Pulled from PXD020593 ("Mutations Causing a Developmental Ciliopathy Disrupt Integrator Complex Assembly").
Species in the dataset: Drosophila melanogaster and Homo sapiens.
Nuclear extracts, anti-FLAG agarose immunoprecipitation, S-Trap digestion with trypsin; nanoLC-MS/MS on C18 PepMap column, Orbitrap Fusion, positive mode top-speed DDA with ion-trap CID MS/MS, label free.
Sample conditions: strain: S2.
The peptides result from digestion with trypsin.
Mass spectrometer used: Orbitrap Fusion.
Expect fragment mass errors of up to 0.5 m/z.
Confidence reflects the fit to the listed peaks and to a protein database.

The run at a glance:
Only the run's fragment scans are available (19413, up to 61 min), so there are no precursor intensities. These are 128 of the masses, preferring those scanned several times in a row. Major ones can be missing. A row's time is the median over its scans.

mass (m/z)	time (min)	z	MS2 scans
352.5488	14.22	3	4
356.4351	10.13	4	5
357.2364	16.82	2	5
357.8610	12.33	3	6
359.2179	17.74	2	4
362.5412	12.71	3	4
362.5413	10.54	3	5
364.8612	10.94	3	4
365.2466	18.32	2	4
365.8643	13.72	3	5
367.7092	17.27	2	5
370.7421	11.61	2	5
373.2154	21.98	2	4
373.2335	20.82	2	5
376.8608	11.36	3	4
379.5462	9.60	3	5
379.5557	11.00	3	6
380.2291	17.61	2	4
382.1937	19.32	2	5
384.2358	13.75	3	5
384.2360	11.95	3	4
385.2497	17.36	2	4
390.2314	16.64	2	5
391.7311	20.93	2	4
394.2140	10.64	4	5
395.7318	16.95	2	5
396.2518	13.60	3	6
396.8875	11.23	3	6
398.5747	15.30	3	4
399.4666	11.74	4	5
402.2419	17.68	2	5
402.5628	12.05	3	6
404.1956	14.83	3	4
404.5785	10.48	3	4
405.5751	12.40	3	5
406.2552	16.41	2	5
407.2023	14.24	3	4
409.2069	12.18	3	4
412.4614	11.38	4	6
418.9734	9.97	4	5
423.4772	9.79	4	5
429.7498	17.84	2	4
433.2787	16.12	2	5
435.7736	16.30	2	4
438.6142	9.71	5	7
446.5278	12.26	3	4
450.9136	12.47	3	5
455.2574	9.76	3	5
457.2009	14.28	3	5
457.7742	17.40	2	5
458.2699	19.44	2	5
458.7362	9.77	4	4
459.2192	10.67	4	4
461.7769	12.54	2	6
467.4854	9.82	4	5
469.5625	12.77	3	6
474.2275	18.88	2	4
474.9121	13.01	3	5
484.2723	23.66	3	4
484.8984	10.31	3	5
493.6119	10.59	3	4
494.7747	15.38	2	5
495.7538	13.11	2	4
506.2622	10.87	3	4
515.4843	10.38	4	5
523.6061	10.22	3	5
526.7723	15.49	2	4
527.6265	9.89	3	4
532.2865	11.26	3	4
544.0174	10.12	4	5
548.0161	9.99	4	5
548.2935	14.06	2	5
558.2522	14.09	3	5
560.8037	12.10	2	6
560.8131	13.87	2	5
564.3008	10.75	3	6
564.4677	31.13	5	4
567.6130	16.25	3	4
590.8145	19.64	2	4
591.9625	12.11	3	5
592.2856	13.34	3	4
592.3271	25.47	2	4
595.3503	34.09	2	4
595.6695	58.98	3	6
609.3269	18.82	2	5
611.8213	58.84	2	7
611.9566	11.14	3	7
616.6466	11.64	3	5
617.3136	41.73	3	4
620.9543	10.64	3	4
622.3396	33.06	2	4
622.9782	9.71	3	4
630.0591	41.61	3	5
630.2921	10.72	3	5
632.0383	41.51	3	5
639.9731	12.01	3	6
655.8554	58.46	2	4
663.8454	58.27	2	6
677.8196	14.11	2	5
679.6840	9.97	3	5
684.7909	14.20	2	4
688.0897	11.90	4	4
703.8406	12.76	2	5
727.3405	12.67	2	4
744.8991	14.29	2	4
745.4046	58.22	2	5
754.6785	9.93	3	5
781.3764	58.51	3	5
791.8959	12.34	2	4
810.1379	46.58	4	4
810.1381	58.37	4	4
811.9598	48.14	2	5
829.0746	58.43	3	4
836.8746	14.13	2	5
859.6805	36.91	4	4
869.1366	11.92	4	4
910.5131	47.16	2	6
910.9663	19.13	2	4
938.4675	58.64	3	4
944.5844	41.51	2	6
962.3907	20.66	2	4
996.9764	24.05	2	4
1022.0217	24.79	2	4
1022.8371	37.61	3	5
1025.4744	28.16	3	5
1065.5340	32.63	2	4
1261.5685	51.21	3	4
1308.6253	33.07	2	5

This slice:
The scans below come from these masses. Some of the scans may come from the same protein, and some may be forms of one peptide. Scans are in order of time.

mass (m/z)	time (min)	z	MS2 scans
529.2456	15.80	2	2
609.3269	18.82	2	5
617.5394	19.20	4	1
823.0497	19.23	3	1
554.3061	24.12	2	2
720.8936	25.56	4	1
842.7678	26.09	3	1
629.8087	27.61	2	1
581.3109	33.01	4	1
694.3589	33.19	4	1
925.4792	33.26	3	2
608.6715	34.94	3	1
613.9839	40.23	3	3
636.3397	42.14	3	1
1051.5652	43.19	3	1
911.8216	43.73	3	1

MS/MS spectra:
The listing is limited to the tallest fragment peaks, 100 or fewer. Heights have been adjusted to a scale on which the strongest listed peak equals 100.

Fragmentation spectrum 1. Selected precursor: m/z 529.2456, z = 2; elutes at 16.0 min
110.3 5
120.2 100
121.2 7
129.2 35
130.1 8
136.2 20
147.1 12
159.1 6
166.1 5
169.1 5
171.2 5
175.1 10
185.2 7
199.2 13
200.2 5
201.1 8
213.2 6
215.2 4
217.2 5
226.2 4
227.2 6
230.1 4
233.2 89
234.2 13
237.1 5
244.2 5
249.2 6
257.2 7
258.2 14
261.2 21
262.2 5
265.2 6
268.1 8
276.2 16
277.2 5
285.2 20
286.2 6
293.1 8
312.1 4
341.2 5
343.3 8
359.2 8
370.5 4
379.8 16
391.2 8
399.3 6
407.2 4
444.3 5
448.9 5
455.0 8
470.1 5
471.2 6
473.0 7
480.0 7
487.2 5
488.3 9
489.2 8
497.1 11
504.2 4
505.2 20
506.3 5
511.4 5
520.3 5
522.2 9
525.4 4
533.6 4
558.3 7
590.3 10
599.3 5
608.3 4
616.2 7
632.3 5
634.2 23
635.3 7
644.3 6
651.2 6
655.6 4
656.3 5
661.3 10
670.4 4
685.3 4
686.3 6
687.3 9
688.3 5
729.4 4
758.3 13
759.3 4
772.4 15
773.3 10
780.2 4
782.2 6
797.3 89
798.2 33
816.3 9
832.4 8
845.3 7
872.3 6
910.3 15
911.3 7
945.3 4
Proposed sequence: FLYENDEK
Certainty: 0.99
Runners-up: none
Protein: Integrator complex subunit 3 (IntS3, Q7PLS8)
What each peak is: y6 797.3, a2 233.2, y1-H2O 129.2, y6 13C 798.2, y5 634.2, b2 261.2, imm. Y 136.2, y4 505.2, y2 276.2, y7 910.3, y2-H2O 258.2, y1 147.1, y3 391.2, y5-H2O 616.2, y5 13C 635.3, b6 782.2, y4-H2O 487.2, y4 13C 506.3

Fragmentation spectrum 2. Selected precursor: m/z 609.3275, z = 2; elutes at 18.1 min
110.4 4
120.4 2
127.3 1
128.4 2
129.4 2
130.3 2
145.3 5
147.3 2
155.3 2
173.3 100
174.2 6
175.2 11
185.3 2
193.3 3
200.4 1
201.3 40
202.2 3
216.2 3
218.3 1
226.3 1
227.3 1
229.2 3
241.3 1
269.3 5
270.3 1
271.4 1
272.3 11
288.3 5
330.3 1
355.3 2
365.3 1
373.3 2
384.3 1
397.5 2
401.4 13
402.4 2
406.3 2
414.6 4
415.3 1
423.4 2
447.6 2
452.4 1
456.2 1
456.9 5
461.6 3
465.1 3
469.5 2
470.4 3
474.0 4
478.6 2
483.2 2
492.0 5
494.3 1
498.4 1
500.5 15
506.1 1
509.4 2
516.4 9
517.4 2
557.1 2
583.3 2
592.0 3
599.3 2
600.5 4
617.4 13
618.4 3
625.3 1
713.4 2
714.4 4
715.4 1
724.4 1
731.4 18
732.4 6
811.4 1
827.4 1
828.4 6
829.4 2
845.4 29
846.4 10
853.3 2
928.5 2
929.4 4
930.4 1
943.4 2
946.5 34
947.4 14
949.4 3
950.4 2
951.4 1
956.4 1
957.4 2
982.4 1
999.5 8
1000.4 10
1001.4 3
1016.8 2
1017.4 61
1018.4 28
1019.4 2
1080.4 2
Proposed sequence: SIATNNTDLLR
Certainty: 0.99
Runners-up: none
Protein: Integrator complex subunit 3 (IntS3, Q7PLS8)
What each peak is: a2 173.3, y9 1017.4, b2 201.3, y8 946.5, y7 845.4, y9 13C 1018.4, y6 731.4, y9-H2O^2+ 500.5, y8 13C 947.4, y5 617.4, y3 401.4, y1 175.2, b3 272.3, y7 13C 846.4, y9-NH3 1000.4, y4 516.4, y9-H2O 999.5, y7-NH3 828.4, y6 13C 732.4, y2 288.3, y8^2+ 474.0, y6-NH3 714.4, y8-NH3 929.4, y5 13C 618.4, y9-NH3 13C 1001.4, b5-NH3 470.4, y4 13C 517.4, y7-NH3 13C 829.4, y9^2+ 509.4, b4 373.3, y3 13C 402.4, y7^2+ 423.4, y6-NH3 13C 715.4

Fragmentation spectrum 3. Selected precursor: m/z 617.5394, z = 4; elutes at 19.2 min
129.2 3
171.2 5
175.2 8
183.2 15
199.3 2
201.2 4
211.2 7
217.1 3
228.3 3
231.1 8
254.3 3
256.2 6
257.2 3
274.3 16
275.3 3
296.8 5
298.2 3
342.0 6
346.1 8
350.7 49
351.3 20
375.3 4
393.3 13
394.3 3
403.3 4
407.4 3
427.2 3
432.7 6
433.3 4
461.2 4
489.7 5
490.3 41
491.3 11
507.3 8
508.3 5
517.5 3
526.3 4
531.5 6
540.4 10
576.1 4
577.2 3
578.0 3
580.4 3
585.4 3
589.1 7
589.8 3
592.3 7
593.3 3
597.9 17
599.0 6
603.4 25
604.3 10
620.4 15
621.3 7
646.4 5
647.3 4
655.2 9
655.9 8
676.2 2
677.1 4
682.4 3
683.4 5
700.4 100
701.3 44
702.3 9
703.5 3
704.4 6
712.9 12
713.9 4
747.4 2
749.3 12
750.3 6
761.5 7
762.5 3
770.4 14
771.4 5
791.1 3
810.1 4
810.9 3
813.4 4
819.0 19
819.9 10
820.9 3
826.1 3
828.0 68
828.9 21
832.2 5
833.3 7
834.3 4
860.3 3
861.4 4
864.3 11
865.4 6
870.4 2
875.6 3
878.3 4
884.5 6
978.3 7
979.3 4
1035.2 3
Proposed sequence: RVHNIEDNTDDDDDLPLSEVR
Certainty: 0.99
Runners-up: none
Protein: Integrator complex subunit 3 (IntS3, Q7PLS8)
What each peak is: y6 700.4, b14^2+ 828.0, y6^2+ 350.7, y6 13C 701.3, y4 490.3, y5 603.4, b14-H2O^2+ 819.0, b10^2+ 597.9, y2 274.3, b5 620.4, b13^2+ 770.4, b3 393.3, b12^2+ 712.9, b6 749.3, b7 864.3, y4 13C 491.3, b9^2+ 540.4, y5 13C 604.3, b11^2+ 655.2, b4 507.3, y1 175.2, b5 13C 621.3, b6 13C 750.3, b7 13C 865.4, y3 403.3, y7 813.4, b3 13C 394.3, y6-H2O 682.4, y5-H2O 585.4

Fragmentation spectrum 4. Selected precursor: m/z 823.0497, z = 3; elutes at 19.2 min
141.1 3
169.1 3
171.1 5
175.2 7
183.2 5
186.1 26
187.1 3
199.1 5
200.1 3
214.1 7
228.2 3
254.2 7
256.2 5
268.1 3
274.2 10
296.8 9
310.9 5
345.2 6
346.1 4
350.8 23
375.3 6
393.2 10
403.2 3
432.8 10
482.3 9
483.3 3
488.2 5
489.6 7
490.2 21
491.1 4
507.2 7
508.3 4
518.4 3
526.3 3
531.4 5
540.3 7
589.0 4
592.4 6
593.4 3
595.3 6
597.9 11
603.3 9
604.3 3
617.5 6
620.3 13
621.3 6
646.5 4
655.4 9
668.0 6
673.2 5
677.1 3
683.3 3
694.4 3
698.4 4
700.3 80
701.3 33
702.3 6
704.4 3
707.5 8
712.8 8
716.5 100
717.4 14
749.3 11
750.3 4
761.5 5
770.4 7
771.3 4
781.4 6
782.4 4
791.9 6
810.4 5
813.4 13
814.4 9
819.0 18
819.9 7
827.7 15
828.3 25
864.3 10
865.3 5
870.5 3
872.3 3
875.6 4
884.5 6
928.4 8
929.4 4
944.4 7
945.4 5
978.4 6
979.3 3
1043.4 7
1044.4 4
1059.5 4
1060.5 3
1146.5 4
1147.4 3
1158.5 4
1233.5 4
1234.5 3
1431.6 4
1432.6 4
The same neutral mass as scan 3, at another charge and at about the same time. The peaks in common include that scan's y1, y2, y3, y4, y5, y6, y6^2+ and y7.
Proposed sequence: RVHNIEDNTDDDDDLPLSEVR
Certainty: 0.99
Runners-up: none
Protein: Integrator complex subunit 3 (IntS3, Q7PLS8)
What each peak is: y6 700.3, y6 13C 701.3, b14^2+ 828.3, y6^2+ 350.8, y4 490.2, b14-H2O^2+ 819.0, y7 813.4, b5 620.3, b6 749.3, b10^2+ 597.9, b7 864.3, y2 274.2, b3 393.2, b7^2+ 432.8, b11^2+ 655.4, y7 13C 814.4, y5 603.3, b12^2+ 712.8, y8 928.4, y1 175.2, b13^2+ 770.4, b4 507.2, y9 1043.4, b15^2+ 884.5, b5 13C 621.3, b8 978.4, b7 13C 865.3, y4 13C 491.1, y8 13C 929.4, b6 13C 750.3, y9 13C 1044.4, y10 1158.5, a2 228.2, y5 13C 604.3, b8 13C 979.3, y3 403.2

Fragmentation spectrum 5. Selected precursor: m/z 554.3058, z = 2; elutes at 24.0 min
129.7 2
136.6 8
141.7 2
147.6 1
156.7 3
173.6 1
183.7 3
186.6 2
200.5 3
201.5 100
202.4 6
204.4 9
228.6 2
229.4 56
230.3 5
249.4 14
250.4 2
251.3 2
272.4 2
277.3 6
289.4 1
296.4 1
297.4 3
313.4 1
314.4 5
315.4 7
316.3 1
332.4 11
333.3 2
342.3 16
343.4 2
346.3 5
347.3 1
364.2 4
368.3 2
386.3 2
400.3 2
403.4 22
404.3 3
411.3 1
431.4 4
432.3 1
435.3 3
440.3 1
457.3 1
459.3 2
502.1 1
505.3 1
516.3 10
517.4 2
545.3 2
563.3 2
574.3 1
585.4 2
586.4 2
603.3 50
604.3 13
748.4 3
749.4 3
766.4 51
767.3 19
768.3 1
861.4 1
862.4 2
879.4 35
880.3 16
Proposed sequence: DILYSIAQGK
Certainty: 0.99
Runners-up: none
Protein: Integrator complex subunit 3 (IntS3, Q7PLS8)
What each peak is: a2 201.5, b2 229.4, y7 766.4, y6 603.3, y8 879.4, y4 403.4, y7 13C 767.3, y8 13C 880.3, b3 342.3, y6 13C 604.3, y3 332.4, y5 516.3, y2 204.4, y3-NH3 315.4, y4 13C 404.3, y5 13C 517.4

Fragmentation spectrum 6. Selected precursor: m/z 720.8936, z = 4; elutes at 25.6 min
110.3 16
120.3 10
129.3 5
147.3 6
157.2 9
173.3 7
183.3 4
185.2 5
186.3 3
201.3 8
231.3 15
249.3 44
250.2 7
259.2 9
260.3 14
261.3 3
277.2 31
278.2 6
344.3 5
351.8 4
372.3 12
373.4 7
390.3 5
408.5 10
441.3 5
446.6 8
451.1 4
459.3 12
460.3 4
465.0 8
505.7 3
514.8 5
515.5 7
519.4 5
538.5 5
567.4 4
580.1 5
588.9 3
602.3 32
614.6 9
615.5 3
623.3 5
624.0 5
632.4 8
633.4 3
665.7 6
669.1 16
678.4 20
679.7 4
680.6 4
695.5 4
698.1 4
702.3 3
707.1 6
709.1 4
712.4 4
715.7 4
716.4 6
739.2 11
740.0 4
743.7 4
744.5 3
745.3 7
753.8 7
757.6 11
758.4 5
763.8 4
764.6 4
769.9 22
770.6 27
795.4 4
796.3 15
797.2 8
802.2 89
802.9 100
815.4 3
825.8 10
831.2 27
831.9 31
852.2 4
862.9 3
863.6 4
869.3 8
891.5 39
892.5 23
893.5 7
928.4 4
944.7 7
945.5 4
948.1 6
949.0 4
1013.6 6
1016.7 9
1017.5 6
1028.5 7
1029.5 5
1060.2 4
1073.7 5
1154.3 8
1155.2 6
Proposed sequence: EFLSPPANHGQLLFTSLHPVQGHILK
Certainty: 0.99
Runners-up: none
Protein: Integrator complex subunit 3 (IntS3, Q7PLS8)
What each peak is: y22^3+ 802.2, a2 249.3, y8 891.5, b2 277.2, y8 13C 892.5, y21^3+ 769.9, y6-NH3 678.4, imm. H 110.3, y2 260.3, b4-H2O 459.3, b3-H2O 372.3, y13^2+ 739.2, imm. F 120.3, b2-H2O 259.2, y21^2+ 1154.3, y17^2+ 944.7, y1 147.3, b3 390.3, y6 695.5, y15^2+ 852.2, b4-H2O 13C 460.3, y5 567.4

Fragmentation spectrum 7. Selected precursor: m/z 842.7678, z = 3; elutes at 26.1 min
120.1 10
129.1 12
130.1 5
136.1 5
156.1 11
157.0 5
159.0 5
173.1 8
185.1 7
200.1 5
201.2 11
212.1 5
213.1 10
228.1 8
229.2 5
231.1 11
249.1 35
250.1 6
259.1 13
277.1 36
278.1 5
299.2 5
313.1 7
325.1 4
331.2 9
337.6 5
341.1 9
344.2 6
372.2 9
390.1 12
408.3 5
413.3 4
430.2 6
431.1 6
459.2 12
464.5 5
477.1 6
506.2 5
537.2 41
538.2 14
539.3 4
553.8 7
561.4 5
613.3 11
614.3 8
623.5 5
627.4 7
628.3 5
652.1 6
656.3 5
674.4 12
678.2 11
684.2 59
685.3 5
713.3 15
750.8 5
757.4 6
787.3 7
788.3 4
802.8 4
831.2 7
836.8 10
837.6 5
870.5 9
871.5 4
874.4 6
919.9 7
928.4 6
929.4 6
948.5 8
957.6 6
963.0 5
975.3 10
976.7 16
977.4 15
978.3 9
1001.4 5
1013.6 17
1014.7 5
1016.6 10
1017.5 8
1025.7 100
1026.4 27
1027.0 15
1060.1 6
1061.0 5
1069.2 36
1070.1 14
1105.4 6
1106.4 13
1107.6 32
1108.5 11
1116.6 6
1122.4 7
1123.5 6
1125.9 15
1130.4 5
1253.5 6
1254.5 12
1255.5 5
Relative to scan 6, the neutral mass is about 354.26 Da lighter. Recurring here: scan 6's b2 and b3. Moved by the same mass, divided by the ion's charge: that scan's y5 to 213.1 (y2 here), y6 to 341.1 (y3 here), y8 to 537.2 (y5 here), y21^2+ to 977.4 (y18^2+ here), y22^3+ to 684.2 (y19^3+ here).
Proposed sequence: EFLSPPANHGQLLFTSLHPVQGH
Certainty: 0.98
Runners-up: none
Protein: Integrator complex subunit 3 (IntS3, Q7PLS8)
What each peak is: y19^2+ 1025.7, y19^3+ 684.2, y5 537.2, b2 277.1, y20^2+ 1069.2, a2 249.1, y21^2+ 1125.9, y20^3+ 713.3, y18^2+ 977.4, y5 13C 538.2, b2-H2O 259.1, y6 674.4, b4-H2O 459.2, b3 390.1, y1 156.1, y19-H2O^2+ 1016.6, y9 or b9-H2O 975.3, parent-H2O^3+ 836.8, y2 213.1, imm. F 120.1, b16^2+ 870.5, b3-H2O 372.2, y3 341.1, y10 1122.4, y7 787.3, b4 477.1, y8 874.4, y17^2+ 928.4, y9-H2O 957.6, y10 13C 1123.5, y6-H2O 656.3, y7 13C 788.3

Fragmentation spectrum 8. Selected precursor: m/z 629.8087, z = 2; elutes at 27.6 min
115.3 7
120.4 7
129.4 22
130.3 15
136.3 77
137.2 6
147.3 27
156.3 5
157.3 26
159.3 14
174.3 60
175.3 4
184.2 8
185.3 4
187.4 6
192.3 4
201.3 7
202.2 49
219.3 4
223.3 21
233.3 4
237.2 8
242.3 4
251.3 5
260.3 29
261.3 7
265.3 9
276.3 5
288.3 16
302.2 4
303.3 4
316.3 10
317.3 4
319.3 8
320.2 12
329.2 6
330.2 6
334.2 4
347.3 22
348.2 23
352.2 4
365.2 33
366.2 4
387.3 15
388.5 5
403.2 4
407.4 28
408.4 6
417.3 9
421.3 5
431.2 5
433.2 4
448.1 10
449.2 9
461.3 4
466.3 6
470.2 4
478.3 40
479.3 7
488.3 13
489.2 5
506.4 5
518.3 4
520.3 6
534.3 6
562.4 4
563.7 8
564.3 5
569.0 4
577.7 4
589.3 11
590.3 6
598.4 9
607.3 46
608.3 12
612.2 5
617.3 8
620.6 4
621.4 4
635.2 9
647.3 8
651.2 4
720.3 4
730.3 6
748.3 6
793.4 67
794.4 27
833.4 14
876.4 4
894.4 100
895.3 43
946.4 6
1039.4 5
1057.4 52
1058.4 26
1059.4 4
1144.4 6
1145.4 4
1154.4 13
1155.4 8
Proposed sequence: NSYTWEAFLK
Certainty: 0.99
Runners-up: none
Protein: Integrator complex subunit 3 (IntS3, Q7PLS8)
What each peak is: y7 894.4, imm. Y 136.3, y6 793.4, a2 174.3, y8 1057.4, b2 202.2, y5 607.3, y7 13C 895.3, y4 478.3, b3 365.2, y2 260.3, y3 407.4, y1 147.3, y6 13C 794.4, y8 13C 1058.4, b3-NH3 348.2, b3-H2O 347.3, imm. W 159.3, y5 13C 608.3, b4-H2O or y7^2+ 448.1, b5-NH3 635.2, b2-H2O 184.2, y4 13C 479.3, b4 466.3, y3 13C 408.4, y2-H2O 242.3, b3 13C 366.2, y4-NH3 461.3

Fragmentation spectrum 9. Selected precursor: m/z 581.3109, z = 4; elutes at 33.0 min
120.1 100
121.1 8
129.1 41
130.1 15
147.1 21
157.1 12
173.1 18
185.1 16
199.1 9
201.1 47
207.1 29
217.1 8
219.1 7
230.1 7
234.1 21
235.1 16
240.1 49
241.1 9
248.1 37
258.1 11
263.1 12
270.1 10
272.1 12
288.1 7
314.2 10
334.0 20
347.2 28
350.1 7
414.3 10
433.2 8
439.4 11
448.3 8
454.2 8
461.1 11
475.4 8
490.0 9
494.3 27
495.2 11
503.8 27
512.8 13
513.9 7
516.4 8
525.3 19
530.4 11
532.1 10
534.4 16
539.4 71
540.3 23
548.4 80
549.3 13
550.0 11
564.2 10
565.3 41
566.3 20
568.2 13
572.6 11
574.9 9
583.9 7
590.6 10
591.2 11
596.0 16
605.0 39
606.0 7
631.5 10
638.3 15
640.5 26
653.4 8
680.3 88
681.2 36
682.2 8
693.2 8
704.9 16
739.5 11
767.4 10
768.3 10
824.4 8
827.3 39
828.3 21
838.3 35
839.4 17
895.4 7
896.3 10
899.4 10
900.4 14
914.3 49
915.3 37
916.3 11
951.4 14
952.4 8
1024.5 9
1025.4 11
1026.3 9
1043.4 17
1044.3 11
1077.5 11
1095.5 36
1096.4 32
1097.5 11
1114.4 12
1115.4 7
Proposed sequence: EKPKVELAEAIAESFDAFVTK
Certainty: 0.85
Runners-up: KEPKVELAEAIAESFDAFVTK (confidence 0.10)
The peaks leave doubt about the order of one residue pair.
Protein: Integrator complex subunit 3 (IntS3, Q7PLS8)
What each peak is for the first candidate: imm. F 120.1, y6 680.3, b10^2+ 548.4, b10-H2O^2+ 539.4, y8 914.3, y5 565.3, y1-H2O 129.1, y7 827.3, b11^2+ 605.0, y8 13C 915.3, y2 248.1, y6 13C 681.2, b10 1095.5, y3 347.2, y4 494.3, b12^2+ 640.5, y1 147.1, y7 13C 828.3, y5 13C 566.3, y9 1043.4, b13^2+ 704.9, b9^2+ 512.8, y10 1114.4, y9-H2O 1025.4, y4 13C 495.2, b14-H2O^2+ 739.5, b2 258.1, y9 13C 1044.3, y7^2+ 414.3, y9-H2O 13C 1026.3, b9 1024.5, b7 824.4, b8^2+ 448.3, y10 13C 1115.4, b8 895.4

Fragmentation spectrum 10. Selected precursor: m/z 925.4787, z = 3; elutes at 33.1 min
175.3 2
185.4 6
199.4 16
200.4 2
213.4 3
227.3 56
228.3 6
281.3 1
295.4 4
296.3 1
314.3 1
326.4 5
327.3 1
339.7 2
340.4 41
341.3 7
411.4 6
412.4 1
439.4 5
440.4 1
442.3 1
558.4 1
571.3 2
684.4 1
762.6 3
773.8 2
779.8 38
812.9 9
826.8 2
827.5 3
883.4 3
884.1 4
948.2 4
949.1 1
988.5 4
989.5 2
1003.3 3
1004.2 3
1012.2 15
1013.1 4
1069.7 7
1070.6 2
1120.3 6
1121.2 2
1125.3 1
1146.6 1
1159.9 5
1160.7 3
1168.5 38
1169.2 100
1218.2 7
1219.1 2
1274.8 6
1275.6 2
Proposed sequence: ILLVPTDQEIESVFSDETAENLRR
Certainty: 0.99
Runners-up: none
Protein: Integrator complex subunit 3 (IntS3, Q7PLS8)
What each peak is: b2 227.3, b3 340.4, y20^3+ 779.8, y20^2+ 1168.5, a2 199.4, y17^2+ 1012.2, y21^3+ 812.9, y18^2+ 1069.7, y21^2+ 1218.2, y19^2+ 1120.3, a4 411.4, y22^2+ 1274.8, b4 439.4, y16^2+ 948.2, y8 988.5, y13^2+ 762.6, y15^2+ 883.4, y1 175.3, y8 13C 989.5, b4 13C 440.4

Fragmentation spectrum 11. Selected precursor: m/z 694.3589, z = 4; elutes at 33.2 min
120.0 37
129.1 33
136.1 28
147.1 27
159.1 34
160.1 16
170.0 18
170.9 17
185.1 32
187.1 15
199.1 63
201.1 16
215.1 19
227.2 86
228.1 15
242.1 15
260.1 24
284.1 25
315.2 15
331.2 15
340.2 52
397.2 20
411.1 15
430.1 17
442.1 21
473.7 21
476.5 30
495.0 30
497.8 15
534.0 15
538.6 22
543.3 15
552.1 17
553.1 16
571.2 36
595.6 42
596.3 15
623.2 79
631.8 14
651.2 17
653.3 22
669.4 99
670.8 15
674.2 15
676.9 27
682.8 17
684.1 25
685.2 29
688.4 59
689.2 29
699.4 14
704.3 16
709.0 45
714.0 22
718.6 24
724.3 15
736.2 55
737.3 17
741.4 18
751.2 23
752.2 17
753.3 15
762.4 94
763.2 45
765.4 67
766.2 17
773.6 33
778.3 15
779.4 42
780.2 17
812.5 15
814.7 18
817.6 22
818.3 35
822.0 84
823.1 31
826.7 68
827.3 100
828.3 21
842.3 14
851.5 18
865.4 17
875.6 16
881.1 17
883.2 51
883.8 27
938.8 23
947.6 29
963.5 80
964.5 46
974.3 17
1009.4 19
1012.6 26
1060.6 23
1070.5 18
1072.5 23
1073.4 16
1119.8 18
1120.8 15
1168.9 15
The same neutral mass as scan 10, at another charge and at about the same time. The peaks in common include that scan's b2, b3, y13^2+, y15^2+ and y20^2+.
Proposed sequence: ILLVPTDQEIESVFSDETAENLRR
Certainty: 0.99
Runners-up: none
Protein: Integrator complex subunit 3 (IntS3, Q7PLS8)
What each peak is: y13^2+ 762.4, b2 227.2, y14^2+ 826.7, a2 199.1, b3 340.2, y15^2+ 883.2, imm. F 120.0, y8^2+ 495.0, b9 or b18^2+ 1009.4, y20^2+ 1168.9, y2 331.2

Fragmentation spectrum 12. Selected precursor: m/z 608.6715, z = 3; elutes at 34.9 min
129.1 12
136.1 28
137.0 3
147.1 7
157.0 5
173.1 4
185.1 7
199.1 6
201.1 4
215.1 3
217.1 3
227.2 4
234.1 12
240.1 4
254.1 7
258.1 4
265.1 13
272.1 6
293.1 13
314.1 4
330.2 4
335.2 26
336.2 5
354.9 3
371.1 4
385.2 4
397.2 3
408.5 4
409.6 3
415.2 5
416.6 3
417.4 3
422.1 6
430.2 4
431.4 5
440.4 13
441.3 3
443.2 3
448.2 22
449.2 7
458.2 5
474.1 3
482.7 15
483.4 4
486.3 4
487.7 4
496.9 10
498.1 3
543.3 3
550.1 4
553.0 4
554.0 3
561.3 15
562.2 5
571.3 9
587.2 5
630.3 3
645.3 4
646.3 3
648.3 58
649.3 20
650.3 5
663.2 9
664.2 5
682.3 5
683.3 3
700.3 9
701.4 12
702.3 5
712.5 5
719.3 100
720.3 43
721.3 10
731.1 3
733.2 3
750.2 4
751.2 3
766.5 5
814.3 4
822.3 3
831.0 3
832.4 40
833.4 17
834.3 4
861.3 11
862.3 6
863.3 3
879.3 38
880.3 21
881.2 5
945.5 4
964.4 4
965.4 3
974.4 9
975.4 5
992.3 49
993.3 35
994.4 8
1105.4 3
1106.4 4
Proposed sequence: YEEKLSEIIASLLTSK
Certainty: 0.99
Runners-up: none
Protein: Integrator complex subunit 3 (IntS3, Q7PLS8)
What each peak is: y7 719.3, y6 648.3, b8 992.3, y7 13C 720.3, y8 832.4, b7 879.3, b8 13C 993.3, imm. Y 136.1, y3 335.2, y4 448.2, b7 13C 880.3, y6 13C 649.3, y8 13C 833.4, y5 561.3, a2 265.1, b2 293.1, b7^2+ 440.4, y2 234.1, y7-H2O 701.4, y1-H2O 129.1, b7-H2O 861.3, b8^2+ 496.9, b5 663.2, b8-H2O 974.4, y1 147.1, y4 13C 449.2, b3 422.1, y7-H2O 13C 702.3, b5 13C 664.2, y14^2+ 766.5, y5 13C 562.2, y4-H2O 430.2, y9 945.5, b4 550.1, b6 750.2, b9 1105.4, y6-H2O 630.3, y5-H2O 543.3, b6-NH3 733.2, y2-NH3 217.1

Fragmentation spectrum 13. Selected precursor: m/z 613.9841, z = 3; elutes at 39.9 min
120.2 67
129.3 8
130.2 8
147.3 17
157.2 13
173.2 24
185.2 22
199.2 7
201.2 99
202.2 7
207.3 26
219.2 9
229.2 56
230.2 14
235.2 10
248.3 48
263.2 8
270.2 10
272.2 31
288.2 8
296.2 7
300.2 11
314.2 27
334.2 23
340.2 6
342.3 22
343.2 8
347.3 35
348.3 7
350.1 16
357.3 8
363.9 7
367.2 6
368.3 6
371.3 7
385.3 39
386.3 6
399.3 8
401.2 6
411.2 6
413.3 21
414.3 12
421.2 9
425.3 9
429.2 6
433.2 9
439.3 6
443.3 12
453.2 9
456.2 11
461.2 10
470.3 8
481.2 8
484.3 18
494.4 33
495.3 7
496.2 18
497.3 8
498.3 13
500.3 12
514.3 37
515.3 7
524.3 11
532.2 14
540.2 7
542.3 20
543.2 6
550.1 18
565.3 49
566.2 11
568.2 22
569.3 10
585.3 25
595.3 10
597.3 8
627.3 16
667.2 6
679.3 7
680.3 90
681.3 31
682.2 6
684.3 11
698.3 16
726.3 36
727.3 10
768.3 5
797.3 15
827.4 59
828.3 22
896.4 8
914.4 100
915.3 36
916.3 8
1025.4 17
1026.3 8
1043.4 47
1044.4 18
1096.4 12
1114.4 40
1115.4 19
Against scan 9, this peptide measures about 482.28 Da lighter. Shared peaks include that scan's y3, y4, y5, y6, y7, y8, y9 and y10. Moved by the same mass, divided by the ion's charge: that scan's b7 to 342.3 (b3 here), b8 to 413.3 (b4 here), b9 to 542.3 (b5 here), b12^2+ to 399.3 (b8^2+ here).
Proposed sequence: VELAEAIAESFDAFVTK
Certainty: 0.99
Runners-up: none
Protein: Integrator complex subunit 3 (IntS3, Q7PLS8)
What each peak is: y8 914.4, a2 201.2, y6 680.3, imm. F 120.2, y7 827.4, b2 229.2, y5 565.3, y2 248.3, y9 1043.4, y10 1114.4, y8 13C 915.3, b7 726.3, y3 347.3, y4 494.4, y6 13C 681.3, a3 314.2, b3 342.3, y7 13C 828.3, b4 413.3, b5 542.3, y10 13C 1115.4, y9 13C 1044.4, y1 147.3, b10-H2O^2+ 498.3, y5 13C 566.2, b5-H2O 524.3, b6-H2O 595.3, b7 13C 727.3, b8^2+ 399.3, y4 13C 495.3, b5 13C 543.2

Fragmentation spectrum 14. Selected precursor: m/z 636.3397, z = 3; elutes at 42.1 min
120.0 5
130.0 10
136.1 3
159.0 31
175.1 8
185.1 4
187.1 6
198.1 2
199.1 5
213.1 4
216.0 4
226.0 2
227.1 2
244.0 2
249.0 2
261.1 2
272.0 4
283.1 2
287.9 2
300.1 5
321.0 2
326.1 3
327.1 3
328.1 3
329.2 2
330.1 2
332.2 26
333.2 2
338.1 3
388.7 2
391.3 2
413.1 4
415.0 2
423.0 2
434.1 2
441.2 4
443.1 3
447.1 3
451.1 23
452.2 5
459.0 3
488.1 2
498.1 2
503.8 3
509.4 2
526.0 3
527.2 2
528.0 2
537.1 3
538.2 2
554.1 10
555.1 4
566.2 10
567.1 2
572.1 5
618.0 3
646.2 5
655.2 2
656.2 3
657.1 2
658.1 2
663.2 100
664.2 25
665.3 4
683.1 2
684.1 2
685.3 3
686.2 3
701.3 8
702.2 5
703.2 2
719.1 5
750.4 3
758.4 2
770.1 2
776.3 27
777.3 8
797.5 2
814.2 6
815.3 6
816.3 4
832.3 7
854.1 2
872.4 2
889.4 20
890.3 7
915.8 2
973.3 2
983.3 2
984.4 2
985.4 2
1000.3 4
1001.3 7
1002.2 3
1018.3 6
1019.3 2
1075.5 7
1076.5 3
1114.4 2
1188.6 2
Proposed sequence: ENTNIFLWLLPDIYR
Certainty: 0.99
Runners-up: none
Protein: Integrator complex subunit 3 (IntS3, Q7PLS8)
What each peak is: y5 663.2, imm. W 159.0, y6 776.3, y5^2+ 332.2, y5 13C 664.2, y3 451.1, y7 or y14^2+ 889.4, y4 566.2, b5-H2O 554.1, y1 175.1, y6 13C 777.3, b7 832.3, y8 1075.5, b7-H2O 814.2, imm. F 120.0, b5 572.1, y3 13C 452.2, y5-NH3 646.2, b6 719.1, b8-H2O 1000.3, b5-H2O 13C 555.1, a2 216.0, y8 13C 1076.5, y2 338.1, b4 459.0, imm. Y 136.1, y4 13C 567.1, y9 1188.6, b2 244.0

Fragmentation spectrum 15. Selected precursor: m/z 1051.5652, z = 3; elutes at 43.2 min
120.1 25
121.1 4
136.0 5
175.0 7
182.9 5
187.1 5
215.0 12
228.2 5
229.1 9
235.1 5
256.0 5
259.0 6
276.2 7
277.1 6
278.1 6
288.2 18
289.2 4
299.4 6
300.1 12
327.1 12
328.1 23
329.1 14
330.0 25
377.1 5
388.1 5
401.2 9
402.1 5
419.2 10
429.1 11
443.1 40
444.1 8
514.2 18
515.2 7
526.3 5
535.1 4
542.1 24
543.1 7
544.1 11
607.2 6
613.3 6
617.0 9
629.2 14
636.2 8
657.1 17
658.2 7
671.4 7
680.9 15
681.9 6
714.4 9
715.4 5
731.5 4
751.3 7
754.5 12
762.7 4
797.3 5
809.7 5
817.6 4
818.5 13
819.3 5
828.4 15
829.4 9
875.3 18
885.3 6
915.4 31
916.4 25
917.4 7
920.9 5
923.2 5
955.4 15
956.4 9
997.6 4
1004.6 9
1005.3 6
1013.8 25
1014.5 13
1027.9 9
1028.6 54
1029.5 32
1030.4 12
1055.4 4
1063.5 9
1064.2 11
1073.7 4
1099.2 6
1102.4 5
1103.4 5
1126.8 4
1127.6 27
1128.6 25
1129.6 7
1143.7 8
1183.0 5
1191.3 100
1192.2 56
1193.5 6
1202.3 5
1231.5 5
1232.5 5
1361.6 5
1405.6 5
Proposed sequence: DFRPLPASAFEEFQLNYVISNTVLILR
Certainty: 0.99
Runners-up: none
Protein: Integrator complex subunit 3 (IntS3, Q7PLS8)
What each peak is: y9 1028.6, b8^2+ 443.1, y9 13C 1029.5, y8 915.4, y10 1127.6, imm. F 120.1, y4 514.2, y2 288.2, b15^2+ 875.3, b12^2+ 680.9, y7 828.4, b9 955.4, b5 629.2, b14^2+ 818.5, b13^2+ 754.5, b3 419.2, y3 401.2, b9 13C 956.4, y6 714.4, y7 13C 829.4, b18^2+ 1063.5, b17-H2O^2+ 1004.6, y1 175.0, y4 13C 515.2, y5 613.3, b10 1102.4, y6 13C 715.4, b7 797.3, imm. Y 136.0, b11 1231.5, a2 235.1

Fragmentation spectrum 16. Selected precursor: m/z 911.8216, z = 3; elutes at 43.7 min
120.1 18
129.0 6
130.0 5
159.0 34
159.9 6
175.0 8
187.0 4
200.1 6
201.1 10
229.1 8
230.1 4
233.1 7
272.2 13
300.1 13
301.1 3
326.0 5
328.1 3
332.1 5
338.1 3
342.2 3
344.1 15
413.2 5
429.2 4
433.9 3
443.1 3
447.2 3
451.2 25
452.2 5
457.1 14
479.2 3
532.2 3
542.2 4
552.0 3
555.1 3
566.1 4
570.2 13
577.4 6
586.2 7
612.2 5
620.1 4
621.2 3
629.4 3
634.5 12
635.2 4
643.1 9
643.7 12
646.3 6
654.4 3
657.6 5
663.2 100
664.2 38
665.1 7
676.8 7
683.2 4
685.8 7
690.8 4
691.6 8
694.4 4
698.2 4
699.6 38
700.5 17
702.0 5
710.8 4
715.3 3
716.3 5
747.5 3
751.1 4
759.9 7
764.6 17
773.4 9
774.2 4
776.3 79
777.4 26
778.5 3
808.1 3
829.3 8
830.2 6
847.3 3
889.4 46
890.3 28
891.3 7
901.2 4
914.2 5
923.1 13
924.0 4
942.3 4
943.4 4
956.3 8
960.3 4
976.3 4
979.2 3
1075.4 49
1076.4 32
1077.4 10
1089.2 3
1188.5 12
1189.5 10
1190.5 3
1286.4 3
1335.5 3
Compared with scan 14, this peptide measures about 826.45 Da heavier. Recurring here: scan 14's y1, y2, y3, y4, y5, y6, y8 and y9.
Proposed sequence: DLDLLEKENTNIFLWLLPDIYR
Certainty: 0.99
Runners-up: none
Protein: Integrator complex subunit 3 (IntS3, Q7PLS8)
What each peak is: y5 663.2, y6 776.3, y8 1075.4, y7 889.4, b12^2+ 699.6, y5 13C 664.2, imm. W 159.0, y8 13C 1076.4, y7 13C 890.3, y6 13C 777.4, y3 451.2, imm. F 120.1, b13-H2O^2+ or b13-NH3^2+ 764.6, b3 344.1, b4 457.1, b15^2+ 923.1, b5 570.2, b11^2+ 643.7, b11-H2O^2+ or b11-NH3^2+ 634.5, y9 1188.5, a2 201.1, y9 13C 1189.5, b13^2+ 773.4, b2 229.1, y1 175.0, b8 956.3, y3 13C 452.2, b3-H2O 326.0, y4 566.1, y2 338.1

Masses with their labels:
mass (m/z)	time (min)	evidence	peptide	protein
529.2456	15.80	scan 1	FLYENDEK	IntS3
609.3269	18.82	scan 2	SIATNNTDLLR	IntS3
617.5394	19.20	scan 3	RVHNIEDNTDDDDDLPLSEVR	IntS3
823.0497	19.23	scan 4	RVHNIEDNTDDDDDLPLSEVR	IntS3
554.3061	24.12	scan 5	DILYSIAQGK	IntS3
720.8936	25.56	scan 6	EFLSPPANHGQLLFTSLHPVQGHILK	IntS3
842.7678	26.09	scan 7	EFLSPPANHGQLLFTSLHPVQGH	IntS3
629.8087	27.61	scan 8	NSYTWEAFLK	IntS3
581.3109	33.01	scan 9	EKPKVELAEAIAESFDAFVTK	IntS3
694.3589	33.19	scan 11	ILLVPTDQEIESVFSDETAENLRR	IntS3
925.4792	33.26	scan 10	ILLVPTDQEIESVFSDETAENLRR	IntS3
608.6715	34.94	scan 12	YEEKLSEIIASLLTSK	IntS3
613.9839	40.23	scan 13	VELAEAIAESFDAFVTK	IntS3
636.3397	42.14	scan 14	ENTNIFLWLLPDIYR	IntS3
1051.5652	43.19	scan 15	DFRPLPASAFEEFQLNYVISNTVLILR	IntS3
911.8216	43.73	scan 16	DLDLLEKENTNIFLWLLPDIYR	IntS3

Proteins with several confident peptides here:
- Scans 1, 2, 3, 4, 5, 6, 7, 8, 9, 10, 11, 12, 13, 14, 15 and 16: 14 peptides of Integrator complex subunit 3 (IntS3, Q7PLS8). These scans cover residues 472-497, 530-573, 576-596, 598-634, 667-674, 742-763, 767-777, 790-799 and 900-915 of its 1068 residues.